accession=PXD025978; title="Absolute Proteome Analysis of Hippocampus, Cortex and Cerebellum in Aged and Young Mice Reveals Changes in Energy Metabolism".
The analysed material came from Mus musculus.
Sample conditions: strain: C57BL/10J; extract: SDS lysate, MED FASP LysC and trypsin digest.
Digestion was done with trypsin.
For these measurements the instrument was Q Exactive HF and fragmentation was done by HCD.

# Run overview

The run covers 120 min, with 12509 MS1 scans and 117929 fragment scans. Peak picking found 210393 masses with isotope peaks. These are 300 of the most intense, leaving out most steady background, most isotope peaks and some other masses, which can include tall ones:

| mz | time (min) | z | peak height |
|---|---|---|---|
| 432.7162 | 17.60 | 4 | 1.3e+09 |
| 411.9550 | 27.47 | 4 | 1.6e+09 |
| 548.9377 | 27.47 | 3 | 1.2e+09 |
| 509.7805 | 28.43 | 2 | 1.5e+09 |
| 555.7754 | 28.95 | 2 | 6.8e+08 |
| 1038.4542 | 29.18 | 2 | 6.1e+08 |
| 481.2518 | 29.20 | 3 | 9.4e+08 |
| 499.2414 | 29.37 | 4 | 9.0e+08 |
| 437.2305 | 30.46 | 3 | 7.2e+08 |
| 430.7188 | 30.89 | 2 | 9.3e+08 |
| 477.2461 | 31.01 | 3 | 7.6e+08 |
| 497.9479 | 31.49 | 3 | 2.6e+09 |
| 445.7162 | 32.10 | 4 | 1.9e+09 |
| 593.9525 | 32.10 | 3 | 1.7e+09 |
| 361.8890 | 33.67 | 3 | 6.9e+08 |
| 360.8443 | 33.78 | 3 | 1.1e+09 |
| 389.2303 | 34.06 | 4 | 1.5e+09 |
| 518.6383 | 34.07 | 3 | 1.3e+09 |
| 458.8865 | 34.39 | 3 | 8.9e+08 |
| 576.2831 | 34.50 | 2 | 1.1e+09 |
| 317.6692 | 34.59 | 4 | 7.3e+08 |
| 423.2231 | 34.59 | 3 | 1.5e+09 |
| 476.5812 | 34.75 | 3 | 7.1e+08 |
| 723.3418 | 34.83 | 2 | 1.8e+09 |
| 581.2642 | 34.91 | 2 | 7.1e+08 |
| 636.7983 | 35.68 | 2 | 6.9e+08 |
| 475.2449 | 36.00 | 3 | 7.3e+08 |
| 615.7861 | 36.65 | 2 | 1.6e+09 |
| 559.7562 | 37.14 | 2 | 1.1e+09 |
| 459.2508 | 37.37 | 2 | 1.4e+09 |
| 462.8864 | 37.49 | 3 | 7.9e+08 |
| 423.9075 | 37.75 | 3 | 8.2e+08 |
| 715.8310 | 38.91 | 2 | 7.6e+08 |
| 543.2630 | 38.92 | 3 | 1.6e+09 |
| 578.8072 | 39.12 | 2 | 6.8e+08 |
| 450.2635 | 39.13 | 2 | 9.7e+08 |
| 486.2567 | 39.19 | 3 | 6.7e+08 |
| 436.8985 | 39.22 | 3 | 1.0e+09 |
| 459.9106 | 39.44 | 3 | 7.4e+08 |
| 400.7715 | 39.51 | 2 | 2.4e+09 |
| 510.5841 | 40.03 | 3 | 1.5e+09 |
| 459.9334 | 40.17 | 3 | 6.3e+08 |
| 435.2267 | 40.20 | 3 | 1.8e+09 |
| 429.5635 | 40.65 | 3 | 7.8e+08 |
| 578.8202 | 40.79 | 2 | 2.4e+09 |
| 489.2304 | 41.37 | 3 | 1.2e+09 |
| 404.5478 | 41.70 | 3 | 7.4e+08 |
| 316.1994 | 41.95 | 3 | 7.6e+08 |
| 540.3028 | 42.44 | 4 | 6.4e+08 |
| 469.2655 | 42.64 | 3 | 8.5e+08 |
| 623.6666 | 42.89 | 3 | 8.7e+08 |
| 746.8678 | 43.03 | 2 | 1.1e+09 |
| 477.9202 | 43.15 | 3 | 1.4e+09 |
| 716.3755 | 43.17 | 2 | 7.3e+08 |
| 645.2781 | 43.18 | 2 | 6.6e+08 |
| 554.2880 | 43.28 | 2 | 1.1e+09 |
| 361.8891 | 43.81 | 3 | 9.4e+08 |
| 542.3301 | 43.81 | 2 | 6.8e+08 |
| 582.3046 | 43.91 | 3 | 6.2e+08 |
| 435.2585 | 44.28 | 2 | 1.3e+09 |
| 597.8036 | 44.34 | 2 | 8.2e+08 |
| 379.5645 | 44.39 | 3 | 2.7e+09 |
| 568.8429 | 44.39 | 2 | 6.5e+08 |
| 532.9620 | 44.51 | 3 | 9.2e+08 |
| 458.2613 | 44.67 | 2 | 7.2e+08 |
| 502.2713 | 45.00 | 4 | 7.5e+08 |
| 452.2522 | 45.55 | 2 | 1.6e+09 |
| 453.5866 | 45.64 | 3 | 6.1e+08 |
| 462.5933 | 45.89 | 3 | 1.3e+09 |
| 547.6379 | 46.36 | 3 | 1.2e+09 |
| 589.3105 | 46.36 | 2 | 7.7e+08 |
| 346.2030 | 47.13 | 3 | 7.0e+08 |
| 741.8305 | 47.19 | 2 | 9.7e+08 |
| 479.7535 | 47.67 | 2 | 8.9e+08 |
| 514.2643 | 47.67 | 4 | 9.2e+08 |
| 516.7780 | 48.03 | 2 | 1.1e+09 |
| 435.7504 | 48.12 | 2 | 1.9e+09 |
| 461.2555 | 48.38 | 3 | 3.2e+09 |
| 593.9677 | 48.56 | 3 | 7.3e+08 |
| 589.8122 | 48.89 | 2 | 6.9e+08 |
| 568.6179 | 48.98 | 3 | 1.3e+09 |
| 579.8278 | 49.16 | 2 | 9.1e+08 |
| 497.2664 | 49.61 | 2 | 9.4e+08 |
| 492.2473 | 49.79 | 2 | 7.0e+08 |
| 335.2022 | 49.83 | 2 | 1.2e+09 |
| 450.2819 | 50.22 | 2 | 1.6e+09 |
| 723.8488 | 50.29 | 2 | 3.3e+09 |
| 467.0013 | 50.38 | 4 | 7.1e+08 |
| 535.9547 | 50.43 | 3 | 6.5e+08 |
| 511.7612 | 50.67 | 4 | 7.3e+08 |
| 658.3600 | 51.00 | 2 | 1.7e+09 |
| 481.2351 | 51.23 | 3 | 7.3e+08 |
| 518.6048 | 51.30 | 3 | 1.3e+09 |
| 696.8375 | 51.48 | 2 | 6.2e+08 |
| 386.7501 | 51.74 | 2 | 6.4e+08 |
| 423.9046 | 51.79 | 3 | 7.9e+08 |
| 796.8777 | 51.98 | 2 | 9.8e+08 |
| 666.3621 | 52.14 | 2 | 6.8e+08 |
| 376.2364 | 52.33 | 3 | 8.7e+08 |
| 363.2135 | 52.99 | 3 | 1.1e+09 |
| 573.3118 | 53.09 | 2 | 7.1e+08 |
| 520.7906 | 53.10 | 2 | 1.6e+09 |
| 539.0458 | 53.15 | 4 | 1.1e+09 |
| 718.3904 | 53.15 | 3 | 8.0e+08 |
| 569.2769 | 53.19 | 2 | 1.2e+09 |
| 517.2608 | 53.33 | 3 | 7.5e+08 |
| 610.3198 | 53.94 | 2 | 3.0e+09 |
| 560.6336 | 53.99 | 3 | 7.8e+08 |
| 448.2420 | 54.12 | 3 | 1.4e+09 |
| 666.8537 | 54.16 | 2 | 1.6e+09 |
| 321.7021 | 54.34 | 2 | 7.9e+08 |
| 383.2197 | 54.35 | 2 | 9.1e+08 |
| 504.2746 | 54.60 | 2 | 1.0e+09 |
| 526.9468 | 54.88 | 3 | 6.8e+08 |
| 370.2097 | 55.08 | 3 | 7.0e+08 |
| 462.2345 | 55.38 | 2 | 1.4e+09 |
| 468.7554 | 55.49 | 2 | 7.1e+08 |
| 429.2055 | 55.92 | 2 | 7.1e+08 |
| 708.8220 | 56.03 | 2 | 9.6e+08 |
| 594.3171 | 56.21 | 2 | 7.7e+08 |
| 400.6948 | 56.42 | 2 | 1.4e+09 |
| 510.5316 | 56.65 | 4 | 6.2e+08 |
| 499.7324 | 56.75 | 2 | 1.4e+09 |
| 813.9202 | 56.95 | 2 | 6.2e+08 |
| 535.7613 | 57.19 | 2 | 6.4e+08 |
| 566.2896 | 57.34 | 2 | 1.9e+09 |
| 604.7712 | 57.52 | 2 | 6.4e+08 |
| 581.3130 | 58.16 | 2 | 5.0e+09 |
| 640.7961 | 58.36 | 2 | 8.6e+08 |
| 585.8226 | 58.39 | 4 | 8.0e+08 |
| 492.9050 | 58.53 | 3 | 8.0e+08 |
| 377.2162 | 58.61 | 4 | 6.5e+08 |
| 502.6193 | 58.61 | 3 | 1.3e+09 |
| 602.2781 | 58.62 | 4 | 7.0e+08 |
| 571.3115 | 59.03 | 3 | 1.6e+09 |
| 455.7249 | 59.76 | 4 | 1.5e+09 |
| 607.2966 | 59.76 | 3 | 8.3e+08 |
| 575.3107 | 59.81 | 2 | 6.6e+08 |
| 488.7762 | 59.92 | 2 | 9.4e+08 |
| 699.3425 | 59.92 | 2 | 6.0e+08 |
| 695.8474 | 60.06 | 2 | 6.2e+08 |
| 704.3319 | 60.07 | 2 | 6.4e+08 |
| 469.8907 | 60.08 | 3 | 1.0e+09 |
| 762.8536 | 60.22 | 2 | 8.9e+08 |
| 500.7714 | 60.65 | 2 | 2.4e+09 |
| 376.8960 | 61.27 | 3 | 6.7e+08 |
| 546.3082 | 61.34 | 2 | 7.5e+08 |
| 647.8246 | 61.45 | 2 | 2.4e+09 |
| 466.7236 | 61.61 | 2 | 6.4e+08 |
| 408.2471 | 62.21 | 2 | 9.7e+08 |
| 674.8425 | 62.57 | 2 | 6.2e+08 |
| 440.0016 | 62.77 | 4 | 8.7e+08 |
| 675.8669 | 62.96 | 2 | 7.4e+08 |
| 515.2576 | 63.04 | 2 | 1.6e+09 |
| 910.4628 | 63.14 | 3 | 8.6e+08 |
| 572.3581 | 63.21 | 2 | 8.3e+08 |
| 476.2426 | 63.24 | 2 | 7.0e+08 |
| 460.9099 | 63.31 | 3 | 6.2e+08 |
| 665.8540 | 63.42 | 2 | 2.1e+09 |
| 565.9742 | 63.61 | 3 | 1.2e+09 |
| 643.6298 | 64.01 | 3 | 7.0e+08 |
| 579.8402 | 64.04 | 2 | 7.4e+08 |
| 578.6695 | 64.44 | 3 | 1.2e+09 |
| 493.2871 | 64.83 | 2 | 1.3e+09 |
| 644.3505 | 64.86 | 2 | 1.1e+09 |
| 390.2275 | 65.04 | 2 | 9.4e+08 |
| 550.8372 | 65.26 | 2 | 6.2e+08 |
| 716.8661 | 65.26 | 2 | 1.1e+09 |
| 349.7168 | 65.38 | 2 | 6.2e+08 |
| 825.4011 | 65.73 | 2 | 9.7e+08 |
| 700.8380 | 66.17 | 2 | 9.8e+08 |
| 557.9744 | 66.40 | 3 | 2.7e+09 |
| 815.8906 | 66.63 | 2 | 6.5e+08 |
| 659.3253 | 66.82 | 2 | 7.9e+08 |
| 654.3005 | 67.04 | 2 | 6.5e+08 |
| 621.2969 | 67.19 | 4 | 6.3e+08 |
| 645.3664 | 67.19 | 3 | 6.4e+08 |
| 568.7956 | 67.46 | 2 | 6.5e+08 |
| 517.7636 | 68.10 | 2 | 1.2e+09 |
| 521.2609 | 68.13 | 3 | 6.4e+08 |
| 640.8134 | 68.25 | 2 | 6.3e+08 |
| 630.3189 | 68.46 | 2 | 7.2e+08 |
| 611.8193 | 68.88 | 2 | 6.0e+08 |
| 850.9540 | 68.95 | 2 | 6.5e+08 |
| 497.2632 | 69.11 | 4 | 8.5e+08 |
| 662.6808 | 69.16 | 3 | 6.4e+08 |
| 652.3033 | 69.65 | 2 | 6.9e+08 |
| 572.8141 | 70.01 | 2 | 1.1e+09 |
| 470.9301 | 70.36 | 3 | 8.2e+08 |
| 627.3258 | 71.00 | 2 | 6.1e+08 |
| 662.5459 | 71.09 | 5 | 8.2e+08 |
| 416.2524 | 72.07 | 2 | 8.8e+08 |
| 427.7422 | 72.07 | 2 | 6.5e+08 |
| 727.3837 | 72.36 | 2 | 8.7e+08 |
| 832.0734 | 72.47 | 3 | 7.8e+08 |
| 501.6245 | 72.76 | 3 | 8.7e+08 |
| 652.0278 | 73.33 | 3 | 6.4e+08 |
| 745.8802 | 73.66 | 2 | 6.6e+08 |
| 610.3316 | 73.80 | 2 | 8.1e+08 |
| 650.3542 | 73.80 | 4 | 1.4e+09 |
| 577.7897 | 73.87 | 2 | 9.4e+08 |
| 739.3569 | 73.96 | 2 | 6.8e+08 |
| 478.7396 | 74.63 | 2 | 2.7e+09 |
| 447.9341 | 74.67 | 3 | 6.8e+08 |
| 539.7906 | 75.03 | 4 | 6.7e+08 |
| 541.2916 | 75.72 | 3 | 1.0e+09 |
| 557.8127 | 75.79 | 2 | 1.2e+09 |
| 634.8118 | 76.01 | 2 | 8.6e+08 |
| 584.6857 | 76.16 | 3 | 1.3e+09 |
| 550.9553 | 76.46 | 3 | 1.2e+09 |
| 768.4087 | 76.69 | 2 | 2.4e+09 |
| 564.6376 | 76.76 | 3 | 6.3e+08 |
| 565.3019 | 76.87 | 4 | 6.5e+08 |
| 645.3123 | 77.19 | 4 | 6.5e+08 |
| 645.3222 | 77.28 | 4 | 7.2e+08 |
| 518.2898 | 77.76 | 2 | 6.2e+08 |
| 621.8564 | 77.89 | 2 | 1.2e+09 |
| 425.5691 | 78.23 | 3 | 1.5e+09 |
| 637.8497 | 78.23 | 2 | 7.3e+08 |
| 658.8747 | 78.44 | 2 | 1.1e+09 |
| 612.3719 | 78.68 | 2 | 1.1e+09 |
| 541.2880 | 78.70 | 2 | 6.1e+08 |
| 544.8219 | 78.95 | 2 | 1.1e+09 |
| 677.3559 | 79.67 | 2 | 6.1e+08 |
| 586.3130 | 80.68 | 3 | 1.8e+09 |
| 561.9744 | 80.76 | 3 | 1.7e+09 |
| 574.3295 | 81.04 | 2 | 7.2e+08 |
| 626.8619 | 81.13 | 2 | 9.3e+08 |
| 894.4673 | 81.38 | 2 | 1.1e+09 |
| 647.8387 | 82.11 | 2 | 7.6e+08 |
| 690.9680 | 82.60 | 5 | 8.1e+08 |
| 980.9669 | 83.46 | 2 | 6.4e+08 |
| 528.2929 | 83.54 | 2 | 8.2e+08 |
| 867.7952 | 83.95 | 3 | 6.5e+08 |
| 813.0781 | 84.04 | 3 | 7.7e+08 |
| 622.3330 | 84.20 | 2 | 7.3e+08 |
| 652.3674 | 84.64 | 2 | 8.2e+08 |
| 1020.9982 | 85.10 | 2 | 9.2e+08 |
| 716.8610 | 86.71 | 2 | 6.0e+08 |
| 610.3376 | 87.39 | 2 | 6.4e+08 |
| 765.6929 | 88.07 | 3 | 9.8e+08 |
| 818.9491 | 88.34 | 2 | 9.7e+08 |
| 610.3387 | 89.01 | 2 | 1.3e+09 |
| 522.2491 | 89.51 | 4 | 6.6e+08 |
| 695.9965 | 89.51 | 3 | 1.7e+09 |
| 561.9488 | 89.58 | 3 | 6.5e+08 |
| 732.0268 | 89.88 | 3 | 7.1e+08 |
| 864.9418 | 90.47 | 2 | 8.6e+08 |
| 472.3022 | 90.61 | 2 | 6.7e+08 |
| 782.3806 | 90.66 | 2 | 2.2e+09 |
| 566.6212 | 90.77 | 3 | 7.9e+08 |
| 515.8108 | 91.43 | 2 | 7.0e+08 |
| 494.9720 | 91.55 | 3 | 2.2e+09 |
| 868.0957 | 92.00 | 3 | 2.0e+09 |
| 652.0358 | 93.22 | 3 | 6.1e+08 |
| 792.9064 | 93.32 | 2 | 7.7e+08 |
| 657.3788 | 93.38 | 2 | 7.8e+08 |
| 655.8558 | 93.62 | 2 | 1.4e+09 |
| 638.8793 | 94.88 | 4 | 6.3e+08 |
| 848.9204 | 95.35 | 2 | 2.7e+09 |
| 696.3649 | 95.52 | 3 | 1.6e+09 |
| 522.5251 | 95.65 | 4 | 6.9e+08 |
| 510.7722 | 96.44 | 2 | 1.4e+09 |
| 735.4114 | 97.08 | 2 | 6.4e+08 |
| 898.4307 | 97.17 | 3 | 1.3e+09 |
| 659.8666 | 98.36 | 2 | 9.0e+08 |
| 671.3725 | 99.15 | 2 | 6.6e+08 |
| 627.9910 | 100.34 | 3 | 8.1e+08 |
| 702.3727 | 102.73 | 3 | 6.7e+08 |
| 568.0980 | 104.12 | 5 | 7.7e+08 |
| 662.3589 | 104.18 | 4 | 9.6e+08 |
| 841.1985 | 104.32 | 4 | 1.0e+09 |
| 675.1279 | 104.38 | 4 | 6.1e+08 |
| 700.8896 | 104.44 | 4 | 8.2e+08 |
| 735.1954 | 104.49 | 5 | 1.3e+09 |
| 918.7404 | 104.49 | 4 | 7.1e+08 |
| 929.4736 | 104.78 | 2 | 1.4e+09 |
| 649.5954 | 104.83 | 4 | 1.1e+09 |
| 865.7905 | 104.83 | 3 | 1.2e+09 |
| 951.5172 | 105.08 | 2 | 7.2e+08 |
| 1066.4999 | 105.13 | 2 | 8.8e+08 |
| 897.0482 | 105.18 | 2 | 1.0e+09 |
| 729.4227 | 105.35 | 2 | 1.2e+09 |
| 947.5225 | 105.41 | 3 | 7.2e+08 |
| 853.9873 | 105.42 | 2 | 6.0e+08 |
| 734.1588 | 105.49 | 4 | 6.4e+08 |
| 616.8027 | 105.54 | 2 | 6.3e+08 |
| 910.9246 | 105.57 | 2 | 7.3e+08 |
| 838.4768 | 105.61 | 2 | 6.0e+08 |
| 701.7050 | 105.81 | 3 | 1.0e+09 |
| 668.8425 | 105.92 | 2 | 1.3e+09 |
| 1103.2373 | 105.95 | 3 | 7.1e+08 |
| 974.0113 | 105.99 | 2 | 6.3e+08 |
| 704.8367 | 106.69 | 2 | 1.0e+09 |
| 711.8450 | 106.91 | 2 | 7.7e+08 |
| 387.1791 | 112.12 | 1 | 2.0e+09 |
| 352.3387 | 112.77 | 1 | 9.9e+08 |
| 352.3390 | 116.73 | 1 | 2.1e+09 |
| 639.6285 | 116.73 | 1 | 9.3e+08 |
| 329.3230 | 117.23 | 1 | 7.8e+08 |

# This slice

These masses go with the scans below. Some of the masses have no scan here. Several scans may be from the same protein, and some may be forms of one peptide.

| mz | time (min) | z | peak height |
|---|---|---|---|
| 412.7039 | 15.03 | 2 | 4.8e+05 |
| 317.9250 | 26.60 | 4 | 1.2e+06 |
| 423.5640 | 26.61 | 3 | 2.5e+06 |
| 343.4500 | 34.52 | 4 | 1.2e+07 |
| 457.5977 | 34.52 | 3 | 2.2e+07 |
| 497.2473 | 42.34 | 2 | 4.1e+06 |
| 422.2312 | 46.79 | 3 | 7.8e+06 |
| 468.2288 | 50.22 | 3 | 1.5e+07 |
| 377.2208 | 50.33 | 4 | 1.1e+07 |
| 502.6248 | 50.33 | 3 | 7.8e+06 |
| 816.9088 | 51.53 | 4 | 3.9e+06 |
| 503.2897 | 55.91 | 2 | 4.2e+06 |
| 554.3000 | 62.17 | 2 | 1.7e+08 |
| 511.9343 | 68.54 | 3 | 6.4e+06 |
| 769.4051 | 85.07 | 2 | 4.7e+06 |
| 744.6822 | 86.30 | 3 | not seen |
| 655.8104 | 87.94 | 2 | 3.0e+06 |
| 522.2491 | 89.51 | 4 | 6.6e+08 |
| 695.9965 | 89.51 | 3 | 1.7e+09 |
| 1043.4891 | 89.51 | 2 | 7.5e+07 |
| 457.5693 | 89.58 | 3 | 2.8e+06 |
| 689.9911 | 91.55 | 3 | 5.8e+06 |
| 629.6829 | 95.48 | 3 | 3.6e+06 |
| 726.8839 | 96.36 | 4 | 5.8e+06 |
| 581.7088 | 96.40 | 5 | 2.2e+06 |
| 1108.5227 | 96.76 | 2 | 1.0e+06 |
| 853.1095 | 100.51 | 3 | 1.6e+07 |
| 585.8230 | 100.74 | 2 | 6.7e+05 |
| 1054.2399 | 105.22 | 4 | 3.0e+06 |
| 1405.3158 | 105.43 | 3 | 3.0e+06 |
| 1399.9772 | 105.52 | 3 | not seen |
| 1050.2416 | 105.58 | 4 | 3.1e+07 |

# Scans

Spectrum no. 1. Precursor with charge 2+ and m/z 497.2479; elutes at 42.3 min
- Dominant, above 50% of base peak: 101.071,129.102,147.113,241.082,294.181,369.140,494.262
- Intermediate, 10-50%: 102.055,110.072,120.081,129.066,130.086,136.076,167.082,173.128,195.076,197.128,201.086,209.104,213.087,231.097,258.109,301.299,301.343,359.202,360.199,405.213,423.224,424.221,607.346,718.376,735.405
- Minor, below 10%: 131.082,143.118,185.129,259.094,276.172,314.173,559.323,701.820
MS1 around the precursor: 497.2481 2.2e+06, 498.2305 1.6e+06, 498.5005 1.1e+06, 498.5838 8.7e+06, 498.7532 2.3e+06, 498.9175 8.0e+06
Annotation: 147.113 (y1+), 294.181 (y2+), 423.224 (y3+), 494.262 (y4+), 607.346 (y5+), 735.405 (y6+), 259.094 (b2+), 129.102 (y1-H2O+), 130.086 (y1-NH3+), 276.172 (y2-H2O+), 405.213 (y3-H2O+), 718.376 (y6-NH3+), 359.202 (y6-H2O++), 241.082 (b2-H2O+), 369.140 (b3-H2O+), 102.055 (a1+), 231.097 (a2+), 185.129 (int(IA)), 201.086 (int(AE)), 258.109 (int(EQ)), 314.173 (int(IAE)), 101.071 (immonium Q), 120.081 (immonium F)
Suggested sequence: EEQIAEFK
ID confidence: near certain
Source protein: Calmodulin-1 (Calm1, P0DP26) (or a close relative)

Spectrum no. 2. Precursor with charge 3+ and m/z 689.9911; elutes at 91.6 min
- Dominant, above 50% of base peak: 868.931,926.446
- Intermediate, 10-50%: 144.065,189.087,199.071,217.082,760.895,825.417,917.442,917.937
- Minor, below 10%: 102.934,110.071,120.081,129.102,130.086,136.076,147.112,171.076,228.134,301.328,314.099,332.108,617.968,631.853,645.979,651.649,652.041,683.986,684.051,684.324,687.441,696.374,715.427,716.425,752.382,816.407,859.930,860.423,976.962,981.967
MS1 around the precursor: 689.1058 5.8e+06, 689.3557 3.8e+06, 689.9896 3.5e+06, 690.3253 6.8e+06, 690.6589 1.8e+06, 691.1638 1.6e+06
Annotation: 147.112 (y1+), 631.853 (y10++), 696.374 (y11++), 760.895 (y12++), 825.417 (y13++), 868.931 (y14++), 926.446 (y15++), 617.968 (y15+++), 976.962 (y16++), 651.649 (y16+++), 217.082 (b2+), 332.108 (b3+), 129.102 (y1-H2O+), 130.086 (y1-NH3+), 752.382 (y12-NH3++), 816.407 (y13-H2O++), 859.930 (y14-H2O++), 860.423 (y14-NH3++), 917.442 (y15-H2O++), 917.937 (y15-NH3++), 199.071 (b2-H2O+), 314.099 (b3-H2O+), 189.087 (a2+), 683.986 (parent-H2O+++), 120.081 (immonium F), 684.324 (parent-H2O+++ isotope)
Suggested sequence: DTDSEEEIREAFRVFD(-h2o)K
ID confidence: toss-up
Close rivals: DTDSEEEIRE(-h2o)AFRVFDK [long shot]
Same sequence; the site is what is uncertain.
Source protein: Calmodulin-1 (Calm1, P0DP26) (or a close relative), if the peptide is right

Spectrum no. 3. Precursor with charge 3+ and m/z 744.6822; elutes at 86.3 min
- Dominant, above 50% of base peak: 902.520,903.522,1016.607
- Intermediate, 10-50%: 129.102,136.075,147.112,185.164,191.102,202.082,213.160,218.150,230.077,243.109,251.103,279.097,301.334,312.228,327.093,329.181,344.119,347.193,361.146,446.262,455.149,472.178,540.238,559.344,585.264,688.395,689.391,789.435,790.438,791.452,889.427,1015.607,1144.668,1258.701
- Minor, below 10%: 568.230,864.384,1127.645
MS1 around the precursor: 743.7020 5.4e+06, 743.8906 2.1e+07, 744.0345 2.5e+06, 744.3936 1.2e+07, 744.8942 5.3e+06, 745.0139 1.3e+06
Annotation: 147.112 (y1+), 864.384 (y13++), 279.097 (b2+), 129.102 (y1-H2O+), 251.103 (a2+), 136.075 (immonium Y)
Suggested sequence: DYLLM(ox)EEEFIRNQEQMK
ID confidence: toss-up
Close rivals: DYLLMEEEFIRNQEQM(ox)K [long shot]
Same sequence; the site is what is uncertain.
Source protein: 26S proteasome regulatory subunit 4 (Psmc1, P62192), if the peptide is right

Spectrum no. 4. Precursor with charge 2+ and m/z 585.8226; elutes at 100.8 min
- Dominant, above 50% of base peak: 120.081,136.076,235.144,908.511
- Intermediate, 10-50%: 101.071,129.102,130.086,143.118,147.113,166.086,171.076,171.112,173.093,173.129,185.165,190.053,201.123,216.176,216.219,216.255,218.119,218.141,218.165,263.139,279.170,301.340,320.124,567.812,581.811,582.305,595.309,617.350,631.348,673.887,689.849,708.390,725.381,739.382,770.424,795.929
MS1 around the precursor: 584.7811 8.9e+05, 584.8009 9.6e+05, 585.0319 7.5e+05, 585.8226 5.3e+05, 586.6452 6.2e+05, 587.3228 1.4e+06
Annotation: 147.113 (y1+), 595.309 (y5+), 708.390 (y6+), 908.511 (y8+), 263.139 (b2+), 129.102 (y1-H2O+), 130.086 (y1-NH3+), 235.144 (a2+), 173.129 (int(SI-CO)), 201.123 (int(SI)), 120.081 (immonium F), 136.076 (immonium Y)
Suggested sequence: YVSILSFVDK
ID confidence: likely
Source protein: 26S proteasome regulatory subunit 4 (Psmc1, P62192), if the peptide is right

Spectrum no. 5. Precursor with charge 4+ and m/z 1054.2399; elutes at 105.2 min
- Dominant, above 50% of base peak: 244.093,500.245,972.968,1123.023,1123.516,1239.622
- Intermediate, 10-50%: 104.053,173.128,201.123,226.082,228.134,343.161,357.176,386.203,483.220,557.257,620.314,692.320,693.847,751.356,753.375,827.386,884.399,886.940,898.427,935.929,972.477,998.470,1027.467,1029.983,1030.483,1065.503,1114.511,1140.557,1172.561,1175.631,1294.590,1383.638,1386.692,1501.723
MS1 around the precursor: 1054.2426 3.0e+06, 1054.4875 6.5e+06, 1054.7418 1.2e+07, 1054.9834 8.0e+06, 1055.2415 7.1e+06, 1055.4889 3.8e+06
Annotation: 753.375 (y6+), 1239.622 (y10+), 620.314 (y10++), 1386.692 (y11+), 693.847 (y11++), 1501.723 (y12+), 751.356 (y12++), 886.940 (y15++), 972.477 (y17++), 1029.983 (y18++), 1065.503 (y19++), 1123.023 (y20++), 1172.561 (y21++), 201.123 (b2+), 386.203 (b4+), 500.245 (b5+), 827.386 (b8+), 898.427 (b9+), 1027.467 (b10+), 1140.557 (b11+), 1383.638 (b13+), 1175.631 (y10-CH4SO+), 1114.511 (y20-NH3++), 483.220 (b5-NH3+), 1123.516 (b11-NH3+), 173.128 (a2+), 228.134 (int(IN)), 244.093 (int(QD)), 343.161 (int(NEV)), 357.176 (int(LQD)), 104.053 (immonium M), 1030.483 (y18++ isotope)
Suggested sequence: SLGQNPTEAELQDMINEVDADGNGTIDFPEFLTM(ox)MARK
ID confidence: toss-up
Close rivals: SLGQNPTEAELQDMINEVDADGNGTIDFPEFLTMM(ox)ARK [toss-up]
Same sequence; the site is what is uncertain.
Source protein: Calmodulin-1 (Calm1, P0DP26)

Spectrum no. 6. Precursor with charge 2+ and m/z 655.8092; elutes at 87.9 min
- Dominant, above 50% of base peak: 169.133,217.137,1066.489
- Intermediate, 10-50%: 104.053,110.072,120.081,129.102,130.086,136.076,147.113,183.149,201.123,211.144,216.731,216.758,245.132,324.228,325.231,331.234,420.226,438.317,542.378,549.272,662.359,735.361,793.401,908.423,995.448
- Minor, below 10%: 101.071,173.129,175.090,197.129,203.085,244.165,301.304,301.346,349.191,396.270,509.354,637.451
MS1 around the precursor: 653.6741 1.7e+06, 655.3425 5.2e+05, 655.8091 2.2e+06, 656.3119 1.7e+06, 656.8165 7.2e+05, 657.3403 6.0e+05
Annotation: 147.113 (y1+), 349.191 (y3+), 420.226 (y4+), 549.272 (y5+), 662.359 (y6+), 793.401 (y7+), 908.423 (y8+), 995.448 (y9+), 1066.489 (y10+), 245.132 (b2+), 129.102 (y1-H2O+), 130.086 (y1-NH3+), 217.137 (a2+), 175.090 (int(MA-CO)), 203.085 (int(MA)), 104.053 (immonium M)
Suggested sequence: LMASDMIEACVK
ID confidence: near certain
Source protein: Calcium-dependent secretion activator 2 (Cadps2, Q8BYR5)

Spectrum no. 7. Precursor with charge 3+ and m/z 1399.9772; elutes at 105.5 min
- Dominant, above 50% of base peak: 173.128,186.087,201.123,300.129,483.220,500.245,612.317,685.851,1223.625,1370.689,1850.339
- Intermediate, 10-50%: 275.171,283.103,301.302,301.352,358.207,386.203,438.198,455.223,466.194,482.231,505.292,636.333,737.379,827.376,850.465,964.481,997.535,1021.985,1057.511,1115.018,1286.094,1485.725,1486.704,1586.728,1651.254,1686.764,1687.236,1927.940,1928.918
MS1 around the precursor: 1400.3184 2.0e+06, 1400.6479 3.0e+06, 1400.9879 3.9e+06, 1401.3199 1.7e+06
Annotation: 505.292 (y4+), 636.333 (y5+), 737.379 (y6+), 850.465 (y7+), 997.535 (y8+), 1223.625 (y10+), 612.317 (y10++), 1370.689 (y11+), 685.851 (y11++), 1485.725 (y12+), 1927.940 (y17+), 964.481 (y17++), 1021.985 (y18++), 1057.511 (y19++), 1115.018 (y20++), 1286.094 (y23++), 201.123 (b2+), 386.203 (b4+), 500.245 (b5+), 482.231 (b5-H2O+), 483.220 (b5-NH3+), 173.128 (a2+), 358.207 (a4+), 186.087 (int(GQ)), 300.129 (int(GQN))
Suggested sequence: SLGQNPTEAELQDMINEVDADGNGTIDFPEFLTMMARK
ID confidence: very likely
Source protein: Calmodulin-1 (Calm1, P0DP26)

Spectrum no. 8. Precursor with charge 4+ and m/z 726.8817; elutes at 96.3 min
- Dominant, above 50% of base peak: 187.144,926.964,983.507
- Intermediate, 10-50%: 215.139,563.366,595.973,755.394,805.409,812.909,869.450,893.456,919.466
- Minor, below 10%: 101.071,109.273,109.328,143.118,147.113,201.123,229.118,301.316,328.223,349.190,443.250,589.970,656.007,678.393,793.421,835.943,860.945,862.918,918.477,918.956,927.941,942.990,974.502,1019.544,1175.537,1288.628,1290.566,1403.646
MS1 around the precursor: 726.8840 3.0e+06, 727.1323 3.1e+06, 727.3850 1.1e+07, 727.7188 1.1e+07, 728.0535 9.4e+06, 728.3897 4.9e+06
Annotation: 147.113 (y1+), 349.190 (y3+), 805.409 (y7+), 1019.544 (y9+), 835.943 (b14++), 893.456 (b15++), 595.973 (b15+++), 942.990 (b16++), 201.123 (y2-NH3+), 101.071 (immonium Q)
Suggested sequence: RIFQIHTSRMTLADDVTLDDLIMAK as its M+1 isotope
ID confidence: very likely
Source protein: 26S proteasome regulatory subunit 4 (Psmc1, P62192)

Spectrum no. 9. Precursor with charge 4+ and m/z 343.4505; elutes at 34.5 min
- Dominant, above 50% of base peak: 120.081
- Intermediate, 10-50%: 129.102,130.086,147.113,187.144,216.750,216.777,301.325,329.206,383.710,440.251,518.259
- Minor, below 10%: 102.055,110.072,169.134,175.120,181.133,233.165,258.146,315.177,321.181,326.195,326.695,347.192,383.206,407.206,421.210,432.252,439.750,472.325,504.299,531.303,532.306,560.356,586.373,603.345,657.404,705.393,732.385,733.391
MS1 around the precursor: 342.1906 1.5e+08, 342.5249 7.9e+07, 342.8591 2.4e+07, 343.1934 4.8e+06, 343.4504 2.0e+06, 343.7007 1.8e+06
Annotation: 147.113 (y1+), 560.356 (y5+), 657.404 (y6+), 329.206 (y6++), 421.210 (b3+), 518.259 (b4+), 129.102 (y1-H2O+), 130.086 (y1-NH3+), 531.303 (y10-H2O++), 102.055 (immonium E)
Suggested sequence: KYEPPVPTRVGK
ID confidence: very likely
Source protein: 26S proteasome regulatory subunit 4 (Psmc1, P62192)

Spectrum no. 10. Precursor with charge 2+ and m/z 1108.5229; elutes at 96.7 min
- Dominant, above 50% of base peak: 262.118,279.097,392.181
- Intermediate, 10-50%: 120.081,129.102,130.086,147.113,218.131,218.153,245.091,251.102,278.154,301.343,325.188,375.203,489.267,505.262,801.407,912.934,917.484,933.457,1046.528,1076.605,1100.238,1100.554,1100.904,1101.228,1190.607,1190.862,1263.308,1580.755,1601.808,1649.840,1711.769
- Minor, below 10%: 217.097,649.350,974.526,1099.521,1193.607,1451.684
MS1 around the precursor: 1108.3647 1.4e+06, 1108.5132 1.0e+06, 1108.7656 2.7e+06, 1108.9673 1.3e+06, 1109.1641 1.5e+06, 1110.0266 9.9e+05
Annotation: 147.113 (y1+), 278.154 (y2+), 933.457 (y7+), 1046.528 (y8+), 1193.607 (y9+), 1451.684 (y11+), 1580.755 (y12+), 1711.769 (y13+), 912.934 (y14++), 279.097 (b2+), 392.181 (b3+), 505.262 (b4+), 129.102 (y1-H2O+), 130.086 (y1-NH3+), 251.102 (a2+), 1099.521 (parent-H2O++), 120.081 (immonium F)
Suggested sequence: DYLLMEEEFIRNQEQMK
ID confidence: near certain
Source protein: 26S proteasome regulatory subunit 4 (Psmc1, P62192)

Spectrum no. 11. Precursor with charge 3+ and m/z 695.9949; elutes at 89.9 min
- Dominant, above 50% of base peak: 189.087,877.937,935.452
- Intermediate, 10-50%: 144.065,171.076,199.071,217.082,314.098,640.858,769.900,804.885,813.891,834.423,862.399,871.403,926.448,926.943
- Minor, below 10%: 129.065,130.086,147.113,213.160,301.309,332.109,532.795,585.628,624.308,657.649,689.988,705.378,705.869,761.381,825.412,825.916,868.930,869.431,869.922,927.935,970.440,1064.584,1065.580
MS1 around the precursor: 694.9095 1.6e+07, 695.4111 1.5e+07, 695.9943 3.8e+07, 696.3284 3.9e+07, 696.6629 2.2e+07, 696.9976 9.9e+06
Annotation: 147.113 (y1+), 640.858 (y10++), 705.378 (y11++), 769.900 (y12++), 834.423 (y13++), 877.937 (y14++), 585.628 (y14+++), 935.452 (y15++), 657.649 (y16+++), 217.082 (b2+), 332.109 (b3+), 970.440 (b16++), 130.086 (y1-NH3+), 761.381 (y12-NH3++), 825.412 (y13-H2O++), 825.916 (y13-NH3++), 868.930 (y14-H2O++), 869.431 (y14-NH3++), 926.448 (y15-H2O++), 926.943 (y15-NH3++), 199.071 (b2-H2O+), 314.098 (b3-H2O+), 189.087 (a2+), 689.988 (parent-H2O+++)
Suggested sequence: DTDSEEEIREAFRVFDK
ID confidence: very likely
Source protein: Calmodulin-1 (Calm1, P0DP26) (or a close relative)

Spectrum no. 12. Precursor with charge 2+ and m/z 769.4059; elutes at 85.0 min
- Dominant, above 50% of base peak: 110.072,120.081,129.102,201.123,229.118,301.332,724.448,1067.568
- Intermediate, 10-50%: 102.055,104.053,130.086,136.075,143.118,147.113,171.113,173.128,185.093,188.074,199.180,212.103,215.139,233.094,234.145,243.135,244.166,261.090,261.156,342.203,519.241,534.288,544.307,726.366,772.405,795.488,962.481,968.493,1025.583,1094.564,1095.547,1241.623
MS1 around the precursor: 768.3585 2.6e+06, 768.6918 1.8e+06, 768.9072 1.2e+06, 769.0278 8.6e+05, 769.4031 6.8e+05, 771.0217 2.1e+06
Annotation: 147.113 (y1+), 234.145 (y2+), 1067.568 (y9+), 534.288 (y9++), 229.118 (b2+), 342.203 (b3+), 129.102 (y1-H2O+), 130.086 (y1-NH3+), 201.123 (a2+), 102.055 (immonium E), 104.053 (immonium M), 120.081 (immonium F)
Suggested sequence: DLIEGNRVM(ox)IFSK
ID confidence: toss-up
Close rivals: DLLEPGCSVLLNHK [long shot]
More than one peptide fits the precursor and some of the fragments.

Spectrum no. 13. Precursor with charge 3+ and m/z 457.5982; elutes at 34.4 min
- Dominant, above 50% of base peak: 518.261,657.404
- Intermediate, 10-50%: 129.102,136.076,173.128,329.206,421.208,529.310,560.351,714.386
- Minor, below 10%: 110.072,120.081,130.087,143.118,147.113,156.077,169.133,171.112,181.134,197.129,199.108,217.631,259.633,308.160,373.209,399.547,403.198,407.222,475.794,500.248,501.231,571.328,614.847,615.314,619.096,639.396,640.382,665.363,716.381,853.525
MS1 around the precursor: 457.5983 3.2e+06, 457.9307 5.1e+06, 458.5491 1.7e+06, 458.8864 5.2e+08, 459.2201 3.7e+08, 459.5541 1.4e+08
Same neutral mass as scan 9, at another charge and at about the same time. Recurring here: scan 9's b3+, b4+, y1+, y5+, y6+ and y6++.
Annotation: 147.113 (y1+), 560.351 (y5+), 657.404 (y6+), 329.206 (y6++), 853.525 (y8+), 475.794 (y9++), 421.208 (b3+), 518.261 (b4+), 259.633 (b4++), 615.314 (b5+), 308.160 (b5++), 714.386 (b6+), 129.102 (y1-H2O+), 130.087 (y1-NH3+), 639.396 (y6-H2O+), 640.382 (y6-NH3+), 403.198 (b3-H2O+), 500.248 (b4-H2O+), 501.231 (b4-NH3+), 169.133 (int(PV-CO)), 171.112 (int(PT-CO)), 197.129 (int(PV)), 199.108 (int(PT)), 136.076 (immonium Y)
Suggested sequence: KYEPPVPTRVGK
ID confidence: near certain
Source protein: 26S proteasome regulatory subunit 4 (Psmc1, P62192)

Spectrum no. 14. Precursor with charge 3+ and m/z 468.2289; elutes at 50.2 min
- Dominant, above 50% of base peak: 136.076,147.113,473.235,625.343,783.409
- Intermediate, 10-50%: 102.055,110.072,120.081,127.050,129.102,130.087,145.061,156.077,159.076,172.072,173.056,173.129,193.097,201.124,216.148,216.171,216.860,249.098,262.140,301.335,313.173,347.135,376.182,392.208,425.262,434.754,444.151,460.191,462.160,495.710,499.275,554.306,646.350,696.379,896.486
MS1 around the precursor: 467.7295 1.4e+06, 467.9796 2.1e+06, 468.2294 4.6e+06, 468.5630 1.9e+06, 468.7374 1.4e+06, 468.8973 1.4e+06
Annotation: 156.077 (y1+), 425.262 (y3+), 554.306 (y4+), 625.343 (y5+), 313.173 (y5++), 696.379 (y6+), 783.409 (y7+), 392.208 (y7++), 896.486 (y8+), 173.056 (b2+), 145.061 (a2+), 159.076 (int(SA)), 172.072 (int(GN)), 173.129 (int(IS-CO)), 201.124 (int(IS)), 102.055 (immonium E), 110.072 (immonium H), 136.076 (immonium Y)
Suggested sequence: DGNGYISAAELRH
ID confidence: near certain
Source protein: Calmodulin-1 (Calm1, P0DP26)

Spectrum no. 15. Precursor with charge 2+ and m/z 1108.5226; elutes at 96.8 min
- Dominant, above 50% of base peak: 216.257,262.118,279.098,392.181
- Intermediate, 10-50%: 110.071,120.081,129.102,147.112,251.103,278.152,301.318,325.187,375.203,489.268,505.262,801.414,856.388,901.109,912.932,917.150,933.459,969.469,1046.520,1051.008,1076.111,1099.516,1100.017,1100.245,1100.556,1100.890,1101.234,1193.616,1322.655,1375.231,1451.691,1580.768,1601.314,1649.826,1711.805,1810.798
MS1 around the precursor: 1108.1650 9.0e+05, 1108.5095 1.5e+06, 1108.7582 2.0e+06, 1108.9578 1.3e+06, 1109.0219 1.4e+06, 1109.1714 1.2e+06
Same precursor as scan 10 and at about the same time. The peaks in common include that scan's y2+, y7+, y8+, y9+, y11+, y12+, y13+ and y14++.
Annotation: 147.112 (y1+), 278.152 (y2+), 933.459 (y7+), 1046.520 (y8+), 1193.616 (y9+), 1322.655 (y10+), 1451.691 (y11+), 1580.768 (y12+), 1711.805 (y13+), 856.388 (y13++), 912.932 (y14++), 969.469 (y15++), 1051.008 (y16++), 279.098 (b2+), 392.181 (b3+), 505.262 (b4+), 1810.798 (b14+), 129.102 (y1-H2O+), 251.103 (a2+), 1099.516 (parent-H2O++), 1100.017 (parent-NH3++), 120.081 (immonium F)
Suggested sequence: DYLLMEEEFIRNQEQMK
ID confidence: near certain
Source protein: 26S proteasome regulatory subunit 4 (Psmc1, P62192)

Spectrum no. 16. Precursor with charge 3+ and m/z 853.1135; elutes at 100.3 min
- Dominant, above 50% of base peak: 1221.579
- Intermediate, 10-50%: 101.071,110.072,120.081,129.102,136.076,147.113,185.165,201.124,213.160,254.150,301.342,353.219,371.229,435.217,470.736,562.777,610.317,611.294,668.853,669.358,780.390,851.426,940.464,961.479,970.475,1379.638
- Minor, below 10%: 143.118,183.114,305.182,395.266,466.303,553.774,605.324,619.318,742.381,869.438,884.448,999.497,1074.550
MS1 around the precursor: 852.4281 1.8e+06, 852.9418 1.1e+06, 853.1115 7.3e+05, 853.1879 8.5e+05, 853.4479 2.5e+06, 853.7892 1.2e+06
Annotation: 147.113 (y1+), 305.182 (y3+), 961.479 (y9+), 435.217 (b7++), 940.464 (b8+), 470.736 (b8++), 562.777 (b10++), 619.318 (b11++), 668.853 (b12++), 742.381 (b13++), 129.102 (y1-H2O+), 201.124 (y4-NH3++), 553.774 (b10-H2O++), 610.317 (b11-H2O++), 110.072 (immonium H), 120.081 (immonium F), 669.358 (b12++ isotope)
Suggested sequence: FRVAEEHAPSIVFIDEIDAIGTK
ID confidence: very likely
Source protein: 26S proteasome regulatory subunit 4 (Psmc1, P62192)

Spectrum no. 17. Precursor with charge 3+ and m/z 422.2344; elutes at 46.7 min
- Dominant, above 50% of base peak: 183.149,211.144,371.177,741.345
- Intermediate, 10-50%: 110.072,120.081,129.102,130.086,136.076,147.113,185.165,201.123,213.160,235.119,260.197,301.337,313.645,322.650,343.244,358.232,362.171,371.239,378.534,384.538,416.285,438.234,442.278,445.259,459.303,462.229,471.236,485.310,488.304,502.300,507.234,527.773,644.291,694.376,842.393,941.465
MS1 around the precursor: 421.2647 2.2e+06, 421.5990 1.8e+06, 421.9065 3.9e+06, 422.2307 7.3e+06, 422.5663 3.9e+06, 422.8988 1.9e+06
Annotation: 507.234 (y4+), 644.291 (y5+), 322.650 (y5++), 741.345 (y6+), 371.177 (y6++), 842.393 (y7+), 941.465 (y8+), 471.236 (y8++), 527.773 (y9++), 384.538 (y10+++), 211.144 (b2+), 313.645 (y5-H2O++), 362.171 (y6-H2O++), 462.229 (y8-H2O++), 183.149 (a2+), 185.165 (int(LV-CO)), 201.123 (int(VT)), 213.160 (int(LV)), 235.119 (int(PH)), 110.072 (immonium H)
Suggested sequence: LPLVTPHTQCR
ID confidence: near certain
Source protein: 26S proteasome regulatory subunit 4 (Psmc1, P62192)
Probably co-isolated: RTIAQDYGVLK (3+), giving 147.113 (y1+), 260.197 (y2+), 371.239 (b3+), 416.285 (y4+), 442.278 (b4+), 694.376 (y6+)

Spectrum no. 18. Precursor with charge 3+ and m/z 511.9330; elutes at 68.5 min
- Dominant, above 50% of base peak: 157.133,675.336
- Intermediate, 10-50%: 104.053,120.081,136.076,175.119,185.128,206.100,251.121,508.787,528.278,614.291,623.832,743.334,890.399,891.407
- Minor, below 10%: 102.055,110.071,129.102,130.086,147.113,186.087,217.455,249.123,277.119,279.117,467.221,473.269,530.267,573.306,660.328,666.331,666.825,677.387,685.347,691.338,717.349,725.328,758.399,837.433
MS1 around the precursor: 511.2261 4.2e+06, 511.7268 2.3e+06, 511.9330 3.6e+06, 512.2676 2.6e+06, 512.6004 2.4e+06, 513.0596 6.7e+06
Annotation: 175.119 (y1+), 473.269 (y8++), 508.787 (y9++), 573.306 (y10++), 623.832 (y11++), 675.336 (y12++), 185.128 (b2+), 758.399 (y6-NH3+), 666.331 (y12-H2O++), 666.825 (y12-NH3++), 157.133 (a2+), 102.055 (immonium E), 104.053 (immonium M)
Suggested sequence: AICTEAGLMALRER
ID confidence: near certain
Source protein: 26S proteasome regulatory subunit 4 (Psmc1, P62192)

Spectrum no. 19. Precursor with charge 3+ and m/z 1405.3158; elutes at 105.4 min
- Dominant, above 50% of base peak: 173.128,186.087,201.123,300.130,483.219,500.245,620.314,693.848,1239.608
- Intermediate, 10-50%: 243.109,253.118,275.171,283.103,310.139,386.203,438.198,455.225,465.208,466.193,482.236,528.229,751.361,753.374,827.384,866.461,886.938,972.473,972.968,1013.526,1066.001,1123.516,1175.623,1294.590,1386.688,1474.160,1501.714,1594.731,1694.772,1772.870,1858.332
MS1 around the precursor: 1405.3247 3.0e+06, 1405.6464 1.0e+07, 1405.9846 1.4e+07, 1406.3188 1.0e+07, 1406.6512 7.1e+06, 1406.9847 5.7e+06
Annotation: 753.374 (y6+), 866.461 (y7+), 1013.526 (y8+), 620.314 (y10++), 1386.688 (y11+), 693.848 (y11++), 1501.714 (y12+), 751.361 (y12++), 1772.870 (y15+), 886.938 (y15++), 972.473 (y17++), 201.123 (b2+), 386.203 (b4+), 500.245 (b5+), 827.384 (b8+), 1175.623 (y10-CH4SO+), 482.236 (b5-H2O+), 483.219 (b5-NH3+), 1123.516 (b11-NH3+), 173.128 (a2+), 186.087 (int(GQ)), 243.109 (int(QN)), 300.130 (int(GQN)), 528.229 (int(PTEAE)), 972.968 (y17++ isotope)
Suggested sequence: SLGQNPTEAELQDMINEVDADGNGTIDFPEFLTM(ox)MARK
ID confidence: toss-up
Close rivals: SLGQNPTEAELQDMINEVDADGNGTIDFPEFLTMM(ox)ARK [toss-up]
Same sequence; the site is what is uncertain.
Source protein: Calmodulin-1 (Calm1, P0DP26)

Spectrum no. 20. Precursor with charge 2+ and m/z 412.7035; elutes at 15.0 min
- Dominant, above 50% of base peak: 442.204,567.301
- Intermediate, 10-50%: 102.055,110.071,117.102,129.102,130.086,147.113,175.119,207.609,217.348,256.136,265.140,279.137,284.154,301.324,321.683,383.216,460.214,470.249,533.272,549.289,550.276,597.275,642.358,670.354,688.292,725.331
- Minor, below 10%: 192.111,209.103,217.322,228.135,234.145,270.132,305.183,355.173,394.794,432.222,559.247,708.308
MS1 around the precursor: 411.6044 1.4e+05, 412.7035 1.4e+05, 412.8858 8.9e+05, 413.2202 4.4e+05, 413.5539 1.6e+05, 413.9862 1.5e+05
Annotation: 147.113 (y1+), 597.275 (y5+), 725.331 (y6+), 228.135 (b2+), 129.102 (y1-H2O+), 130.086 (y1-NH3+), 432.222 (y4-H2O+), 533.272 (y5-CH4SO+), 708.308 (y6-NH3+)
Suggested sequence: VQM(ox)MTAK
ID confidence: toss-up
Close rivals: VQMM(ox)TAK [long shot]
Same sequence; the site is what is uncertain.
Source protein: Calmodulin-1 (Calm1, P0DP26), if the peptide is right

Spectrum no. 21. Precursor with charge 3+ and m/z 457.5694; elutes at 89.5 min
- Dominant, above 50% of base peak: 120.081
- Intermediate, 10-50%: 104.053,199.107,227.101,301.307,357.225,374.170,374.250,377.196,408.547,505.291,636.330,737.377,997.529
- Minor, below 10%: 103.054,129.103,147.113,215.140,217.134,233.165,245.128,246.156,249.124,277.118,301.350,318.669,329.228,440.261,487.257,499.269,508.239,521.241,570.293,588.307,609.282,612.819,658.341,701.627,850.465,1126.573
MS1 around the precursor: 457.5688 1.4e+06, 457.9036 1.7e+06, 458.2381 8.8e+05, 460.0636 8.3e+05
Relative to scan 7, this peptide measures about 2827.22 Da lighter. Shared peaks include that scan's y4+, y5+, y6+, y7+ and y8+.
Annotation: 147.113 (y1+), 374.250 (y3+), 505.291 (y4+), 636.330 (y5+), 318.669 (y5++), 737.377 (y6+), 850.465 (y7+), 997.529 (y8+), 499.269 (y8++), 1126.573 (y9+), 408.547 (y10+++), 245.128 (b2+), 374.170 (b3+), 521.241 (b4+), 129.103 (y1-H2O+), 357.225 (y3-NH3+), 217.134 (a2+), 199.107 (int(PE-CO)), 215.140 (int(LT)), 227.101 (int(PE)), 249.124 (int(EF-CO)), 277.118 (int(EF)), 487.257 (int(PEFL)), 104.053 (immonium M), 120.081 (immonium F)
Suggested sequence: FPEFLTMMARK
ID confidence: near certain
Source protein: Calmodulin-1 (Calm1, P0DP26)

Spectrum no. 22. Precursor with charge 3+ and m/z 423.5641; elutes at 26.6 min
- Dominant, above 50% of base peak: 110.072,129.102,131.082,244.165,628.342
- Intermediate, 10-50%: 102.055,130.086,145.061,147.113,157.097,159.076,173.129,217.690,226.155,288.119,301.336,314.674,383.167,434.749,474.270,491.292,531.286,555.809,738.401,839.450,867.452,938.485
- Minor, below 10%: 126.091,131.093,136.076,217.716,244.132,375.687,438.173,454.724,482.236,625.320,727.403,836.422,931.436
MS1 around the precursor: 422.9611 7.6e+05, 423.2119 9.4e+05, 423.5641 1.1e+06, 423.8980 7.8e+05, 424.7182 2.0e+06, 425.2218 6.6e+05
Annotation: 147.113 (y1+), 244.165 (y2+), 434.749 (y7++), 491.292 (y8++), 555.809 (y9++), 159.076 (b2+), 288.119 (b3+), 129.102 (y1-H2O+), 130.086 (y1-NH3+), 226.155 (y2-H2O+), 454.724 (b8-H2O++), 131.082 (a2+), 102.055 (immonium E), 110.072 (immonium H)
Suggested sequence: SAELHRMTVPK
ID confidence: near certain
Source protein: Calcium-dependent secretion activator 2 (Cadps2, Q8BYR5)

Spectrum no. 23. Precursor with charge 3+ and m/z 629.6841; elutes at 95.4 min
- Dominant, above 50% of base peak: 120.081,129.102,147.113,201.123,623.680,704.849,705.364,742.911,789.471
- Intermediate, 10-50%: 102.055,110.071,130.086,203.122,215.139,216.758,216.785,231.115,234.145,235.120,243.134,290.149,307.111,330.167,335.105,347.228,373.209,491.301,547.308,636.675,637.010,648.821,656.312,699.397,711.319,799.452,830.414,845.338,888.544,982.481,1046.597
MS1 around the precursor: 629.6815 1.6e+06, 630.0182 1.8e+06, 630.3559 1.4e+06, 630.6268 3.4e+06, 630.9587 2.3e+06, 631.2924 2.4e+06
Annotation: 147.113 (y1+), 234.145 (y2+), 347.228 (y3+), 789.471 (y7+), 888.544 (y8+), 129.102 (y1-H2O+), 130.086 (y1-NH3+), 711.319 (b6-NH3+), 982.481 (b9-NH3+), 648.821 (b12-H2O++), 705.364 (b13-H2O++), 623.680 (parent-H2O+++), 330.167 (int(SEL)), 373.209 (int(TLSA)), 102.055 (immonium E)
Suggested sequence: QPNRMTLSAVSELILSK
ID confidence: very likely
Source protein: Calcium-dependent secretion activator 2 (Cadps2, Q8BYR5)

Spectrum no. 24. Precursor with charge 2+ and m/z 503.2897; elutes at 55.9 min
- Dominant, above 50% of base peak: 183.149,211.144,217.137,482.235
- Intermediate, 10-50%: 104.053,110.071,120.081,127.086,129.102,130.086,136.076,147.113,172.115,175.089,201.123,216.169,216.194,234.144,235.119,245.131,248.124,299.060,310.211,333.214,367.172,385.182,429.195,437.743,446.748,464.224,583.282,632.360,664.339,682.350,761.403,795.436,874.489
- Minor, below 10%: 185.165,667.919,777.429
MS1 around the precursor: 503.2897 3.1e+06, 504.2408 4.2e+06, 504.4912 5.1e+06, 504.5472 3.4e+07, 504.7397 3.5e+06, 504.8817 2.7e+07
Against scan 17, the neutral mass is about 259.12 Da lighter. Recurring here: scan 17's b2+. Shifted by that mass: that scan's y4+ to 248.124 (y2+ here), y5+ to 385.182 (y3+ here), y6+ to 482.235 (y4+ here), y7+ to 583.282 (y5+ here), y8+ to 682.350 (y6+ here).
Annotation: 248.124 (y2+), 385.182 (y3+), 482.235 (y4+), 583.282 (y5+), 682.350 (y6+), 795.436 (y7+), 446.748 (y8++), 211.144 (b2+), 367.172 (y3-H2O+), 464.224 (y4-H2O+), 664.339 (y6-H2O+), 777.429 (y7-H2O+), 437.743 (y8-H2O++), 183.149 (a2+), 201.123 (int(VT)), 235.119 (int(PH)), 310.211 (int(PLV)), 110.071 (immonium H)
Suggested sequence: LPLVTPHTQ
ID confidence: near certain
Source protein: 26S proteasome regulatory subunit 4 (Psmc1, P62192)

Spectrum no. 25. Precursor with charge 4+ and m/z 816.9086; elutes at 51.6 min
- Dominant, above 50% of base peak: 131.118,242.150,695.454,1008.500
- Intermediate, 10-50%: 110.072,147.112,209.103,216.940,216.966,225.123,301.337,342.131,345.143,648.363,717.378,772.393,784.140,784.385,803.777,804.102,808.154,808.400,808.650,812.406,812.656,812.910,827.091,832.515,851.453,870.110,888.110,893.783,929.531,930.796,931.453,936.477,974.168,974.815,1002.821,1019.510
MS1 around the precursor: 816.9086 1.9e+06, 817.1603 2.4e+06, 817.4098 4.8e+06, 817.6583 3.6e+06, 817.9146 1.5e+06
Annotation: 147.112 (y1+), 695.454 (y6+), 832.515 (y7+), 648.363 (y11++), 827.091 (y22+++), 870.110 (y23+++), 893.783 (y24+++), 936.477 (y25+++), 974.815 (y26+++), 1008.500 (y27+++), 242.150 (b2+), 225.123 (b2-NH3+), 812.406 (parent-H2O++++), 812.656 (parent-NH3++++), 345.143 (int(QTD)), 110.072 (immonium H), 812.910 (parent-NH3++++ isotope)
Suggested sequence: LQTDQAEASRPQWGTQGDFNTTHPRPVVK
ID confidence: very likely
Source protein: Calcium-dependent secretion activator 2 (Cadps2, Q8BYR5)

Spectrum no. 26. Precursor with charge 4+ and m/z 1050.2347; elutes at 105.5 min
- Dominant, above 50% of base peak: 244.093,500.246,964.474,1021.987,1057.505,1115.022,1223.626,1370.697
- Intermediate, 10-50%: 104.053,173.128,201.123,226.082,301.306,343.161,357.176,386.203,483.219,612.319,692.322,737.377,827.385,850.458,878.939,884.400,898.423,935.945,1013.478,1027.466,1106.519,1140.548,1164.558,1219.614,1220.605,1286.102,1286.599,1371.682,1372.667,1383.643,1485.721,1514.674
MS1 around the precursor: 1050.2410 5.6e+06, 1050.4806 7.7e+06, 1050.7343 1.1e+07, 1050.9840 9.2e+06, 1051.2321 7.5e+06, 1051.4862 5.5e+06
Same neutral mass as scan 7, in a different charge state and at about the same time. The peaks in common include that scan's y10++, y11+, y12+, y17++, y18++, y19++, y20++ and y23++.
Annotation: 737.377 (y6+), 850.458 (y7+), 1223.626 (y10+), 612.319 (y10++), 1370.697 (y11+), 1485.721 (y12+), 878.939 (y15++), 964.474 (y17++), 1021.987 (y18++), 1057.505 (y19++), 1115.022 (y20++), 1164.558 (y21++), 1286.102 (y23++), 201.123 (b2+), 386.203 (b4+), 500.246 (b5+), 827.385 (b8+), 898.423 (b9+), 1027.466 (b10+), 1140.548 (b11+), 1383.643 (b13+), 1514.674 (b14+), 1013.478 (y18-NH3++), 1106.519 (y20-NH3++), 483.219 (b5-NH3+), 173.128 (a2+), 244.093 (int(QD)), 343.161 (int(NEV)), 357.176 (int(LQD)), 104.053 (immonium M), 1286.599 (y23++ isotope)
Suggested sequence: SLGQNPTEAELQDMINEVDADGNGTIDFPEFLTMMARK
ID confidence: very likely
Source protein: Calmodulin-1 (Calm1, P0DP26)

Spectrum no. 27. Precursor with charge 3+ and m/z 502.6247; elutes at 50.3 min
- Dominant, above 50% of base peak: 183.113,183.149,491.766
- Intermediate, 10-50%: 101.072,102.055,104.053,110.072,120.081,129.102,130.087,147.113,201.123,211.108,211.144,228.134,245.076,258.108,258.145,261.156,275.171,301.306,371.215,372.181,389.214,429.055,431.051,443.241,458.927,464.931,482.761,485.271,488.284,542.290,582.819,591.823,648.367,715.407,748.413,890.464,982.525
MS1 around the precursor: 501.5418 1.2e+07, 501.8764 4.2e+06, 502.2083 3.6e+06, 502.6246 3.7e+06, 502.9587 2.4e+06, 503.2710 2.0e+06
Relative to scan 17, this peptide measures about 241.17 Da heavier. Shared peaks include scan 17's b2+. Shifted by that mass, divided by the ion's charge: scan 17's y4+ to 748.413 (y6+ here), y5++ to 443.241 (y7++ here), y6+ to 982.525 (y8+ here), y6++ to 491.766 (y8++ here), y8++ to 591.823 (y10++ here).
Annotation: 147.113 (y1+), 748.413 (y6+), 443.241 (y7++), 982.525 (y8+), 491.766 (y8++), 542.290 (y9++), 591.823 (y10++), 648.367 (y11++), 464.931 (y12+++), 211.144 (b2+), 129.102 (y1-H2O+), 130.087 (y1-NH3+), 482.761 (y8-H2O++), 582.819 (y10-H2O++), 183.149 (a2+), 101.072 (immonium Q), 110.072 (immonium H)
Suggested sequence: LPLVTPHTQCRLK
ID confidence: near certain
Source protein: 26S proteasome regulatory subunit 4 (Psmc1, P62192)

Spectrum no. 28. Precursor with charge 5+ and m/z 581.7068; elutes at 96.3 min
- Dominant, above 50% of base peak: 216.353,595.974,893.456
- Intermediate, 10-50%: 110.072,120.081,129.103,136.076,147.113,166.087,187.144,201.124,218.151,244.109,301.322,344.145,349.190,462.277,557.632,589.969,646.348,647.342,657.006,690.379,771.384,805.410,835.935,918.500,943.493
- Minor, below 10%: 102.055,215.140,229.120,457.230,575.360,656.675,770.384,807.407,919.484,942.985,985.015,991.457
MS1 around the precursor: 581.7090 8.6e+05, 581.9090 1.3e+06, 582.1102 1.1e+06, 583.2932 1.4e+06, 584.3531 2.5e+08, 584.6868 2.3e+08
Annotation: 147.113 (y1+), 218.151 (y2+), 349.190 (y3+), 462.277 (y4+), 575.360 (y5+), 690.379 (y6+), 805.410 (y7+), 918.500 (y8+), 835.935 (b14++), 557.632 (b14+++), 893.456 (b15++), 595.974 (b15+++), 942.985 (b16++), 129.103 (y1-H2O+), 201.124 (y2-NH3+), 985.015 (b17-NH3++), 187.144 (int(TL-CO)), 215.140 (int(TL)), 229.120 (int(LD)), 344.145 (int(LDD)), 457.230 (int(LDDL)), 110.072 (immonium H), 120.081 (immonium F), 943.493 (b16++ isotope)
Suggested sequence: RIFQIHTSRMTLADDVTLDDLIMAK as its M+1 isotope
ID confidence: very likely
Source protein: 26S proteasome regulatory subunit 4 (Psmc1, P62192)

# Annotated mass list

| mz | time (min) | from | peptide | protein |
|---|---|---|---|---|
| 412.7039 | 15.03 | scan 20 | VQM(ox)MTAK (only a guess) | Calm1, if the peptide is right |
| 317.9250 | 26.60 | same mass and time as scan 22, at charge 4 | SAELHRMTVPK | Cadps2 |
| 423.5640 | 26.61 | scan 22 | SAELHRMTVPK | Cadps2 |
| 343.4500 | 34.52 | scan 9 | KYEPPVPTRVGK | Psmc1 |
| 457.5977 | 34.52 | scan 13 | KYEPPVPTRVGK | Psmc1 |
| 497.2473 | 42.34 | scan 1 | EEQIAEFK | Calm1 (or a close relative) |
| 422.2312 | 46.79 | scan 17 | LPLVTPHTQCR | Psmc1 |
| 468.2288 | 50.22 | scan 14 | DGNGYISAAELRH | Calm1 |
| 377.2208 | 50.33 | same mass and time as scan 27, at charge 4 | LPLVTPHTQCRLK | Psmc1 |
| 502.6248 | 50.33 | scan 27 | LPLVTPHTQCRLK | Psmc1 |
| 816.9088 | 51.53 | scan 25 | LQTDQAEASRPQWGTQGDFNTTHPRPVVK | Cadps2 |
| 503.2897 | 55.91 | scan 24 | LPLVTPHTQ | Psmc1 |
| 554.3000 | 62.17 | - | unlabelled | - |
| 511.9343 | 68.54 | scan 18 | AICTEAGLMALRER | Psmc1 |
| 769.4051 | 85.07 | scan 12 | DLIEGNRVM(ox)IFSK (only a guess) | - |
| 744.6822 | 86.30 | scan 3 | DYLLM(ox)EEEFIRNQEQMK (only a guess) | Psmc1, if the peptide is right |
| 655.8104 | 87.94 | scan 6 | LMASDMIEACVK | Cadps2 |
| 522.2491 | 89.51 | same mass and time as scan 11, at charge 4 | DTDSEEEIREAFRVFDK | Calm1 (or a close relative) |
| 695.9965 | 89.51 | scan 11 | DTDSEEEIREAFRVFDK | Calm1 (or a close relative) |
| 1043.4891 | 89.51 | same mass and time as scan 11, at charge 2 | DTDSEEEIREAFRVFDK | Calm1 (or a close relative) |
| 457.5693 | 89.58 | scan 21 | FPEFLTMMARK | Calm1 |
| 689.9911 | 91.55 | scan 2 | DTDSEEEIREAFRVFD(-h2o)K (uncertain) | Calm1 (or a close relative), if the peptide is right |
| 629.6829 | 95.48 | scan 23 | QPNRMTLSAVSELILSK | Cadps2 |
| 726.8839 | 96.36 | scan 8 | RIFQIHTSRMTLADDVTLDDLIMAK as its M+1 isotope | Psmc1 |
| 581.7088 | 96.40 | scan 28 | RIFQIHTSRMTLADDVTLDDLIMAK as its M+1 isotope | Psmc1 |
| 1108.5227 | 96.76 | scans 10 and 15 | DYLLMEEEFIRNQEQMK | Psmc1 |
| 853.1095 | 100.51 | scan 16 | FRVAEEHAPSIVFIDEIDAIGTK | Psmc1 |
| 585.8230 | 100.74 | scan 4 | YVSILSFVDK (uncertain) | Psmc1, if the peptide is right |
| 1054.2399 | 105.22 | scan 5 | SLGQNPTEAELQDMINEVDADGNGTIDFPEFLTM(ox)MARK (site uncertain) | Calm1 |
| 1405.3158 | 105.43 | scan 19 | SLGQNPTEAELQDMINEVDADGNGTIDFPEFLTM(ox)MARK (site uncertain) | Calm1 |
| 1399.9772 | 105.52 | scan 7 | SLGQNPTEAELQDMINEVDADGNGTIDFPEFLTMMARK | Calm1 |
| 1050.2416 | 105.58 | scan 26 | SLGQNPTEAELQDMINEVDADGNGTIDFPEFLTMMARK | Calm1 |

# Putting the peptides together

- Scans 1, 5, 7, 11, 14, 19, 21 and 26: 5 peptides of Calmodulin-1 (Calm1, P0DP26). These scans cover residues 7-14, 39-76 and 79-108 of its 149 residues. 2 of the peptides could also come from a close relative. Scans 2 and 20 may belong here too.
- Scans 6, 22, 23 and 25: 4 peptides of Calcium-dependent secretion activator 2 (Cadps2, Q8BYR5). These scans cover residues 223-239, 401-429, 461-471 and 1044-1055 of its 1297 residues.
- Scans 8, 9, 10, 13, 15, 16, 17, 18, 24, 27 and 28: 8 peptides of 26S proteasome regulatory subunit 4 (Psmc1, P62192). These scans cover residues 24-35, 49-61, 70-86, 271-293, 363-387 and 397-410 of its 440 residues. Scans 3 and 4 may belong here too.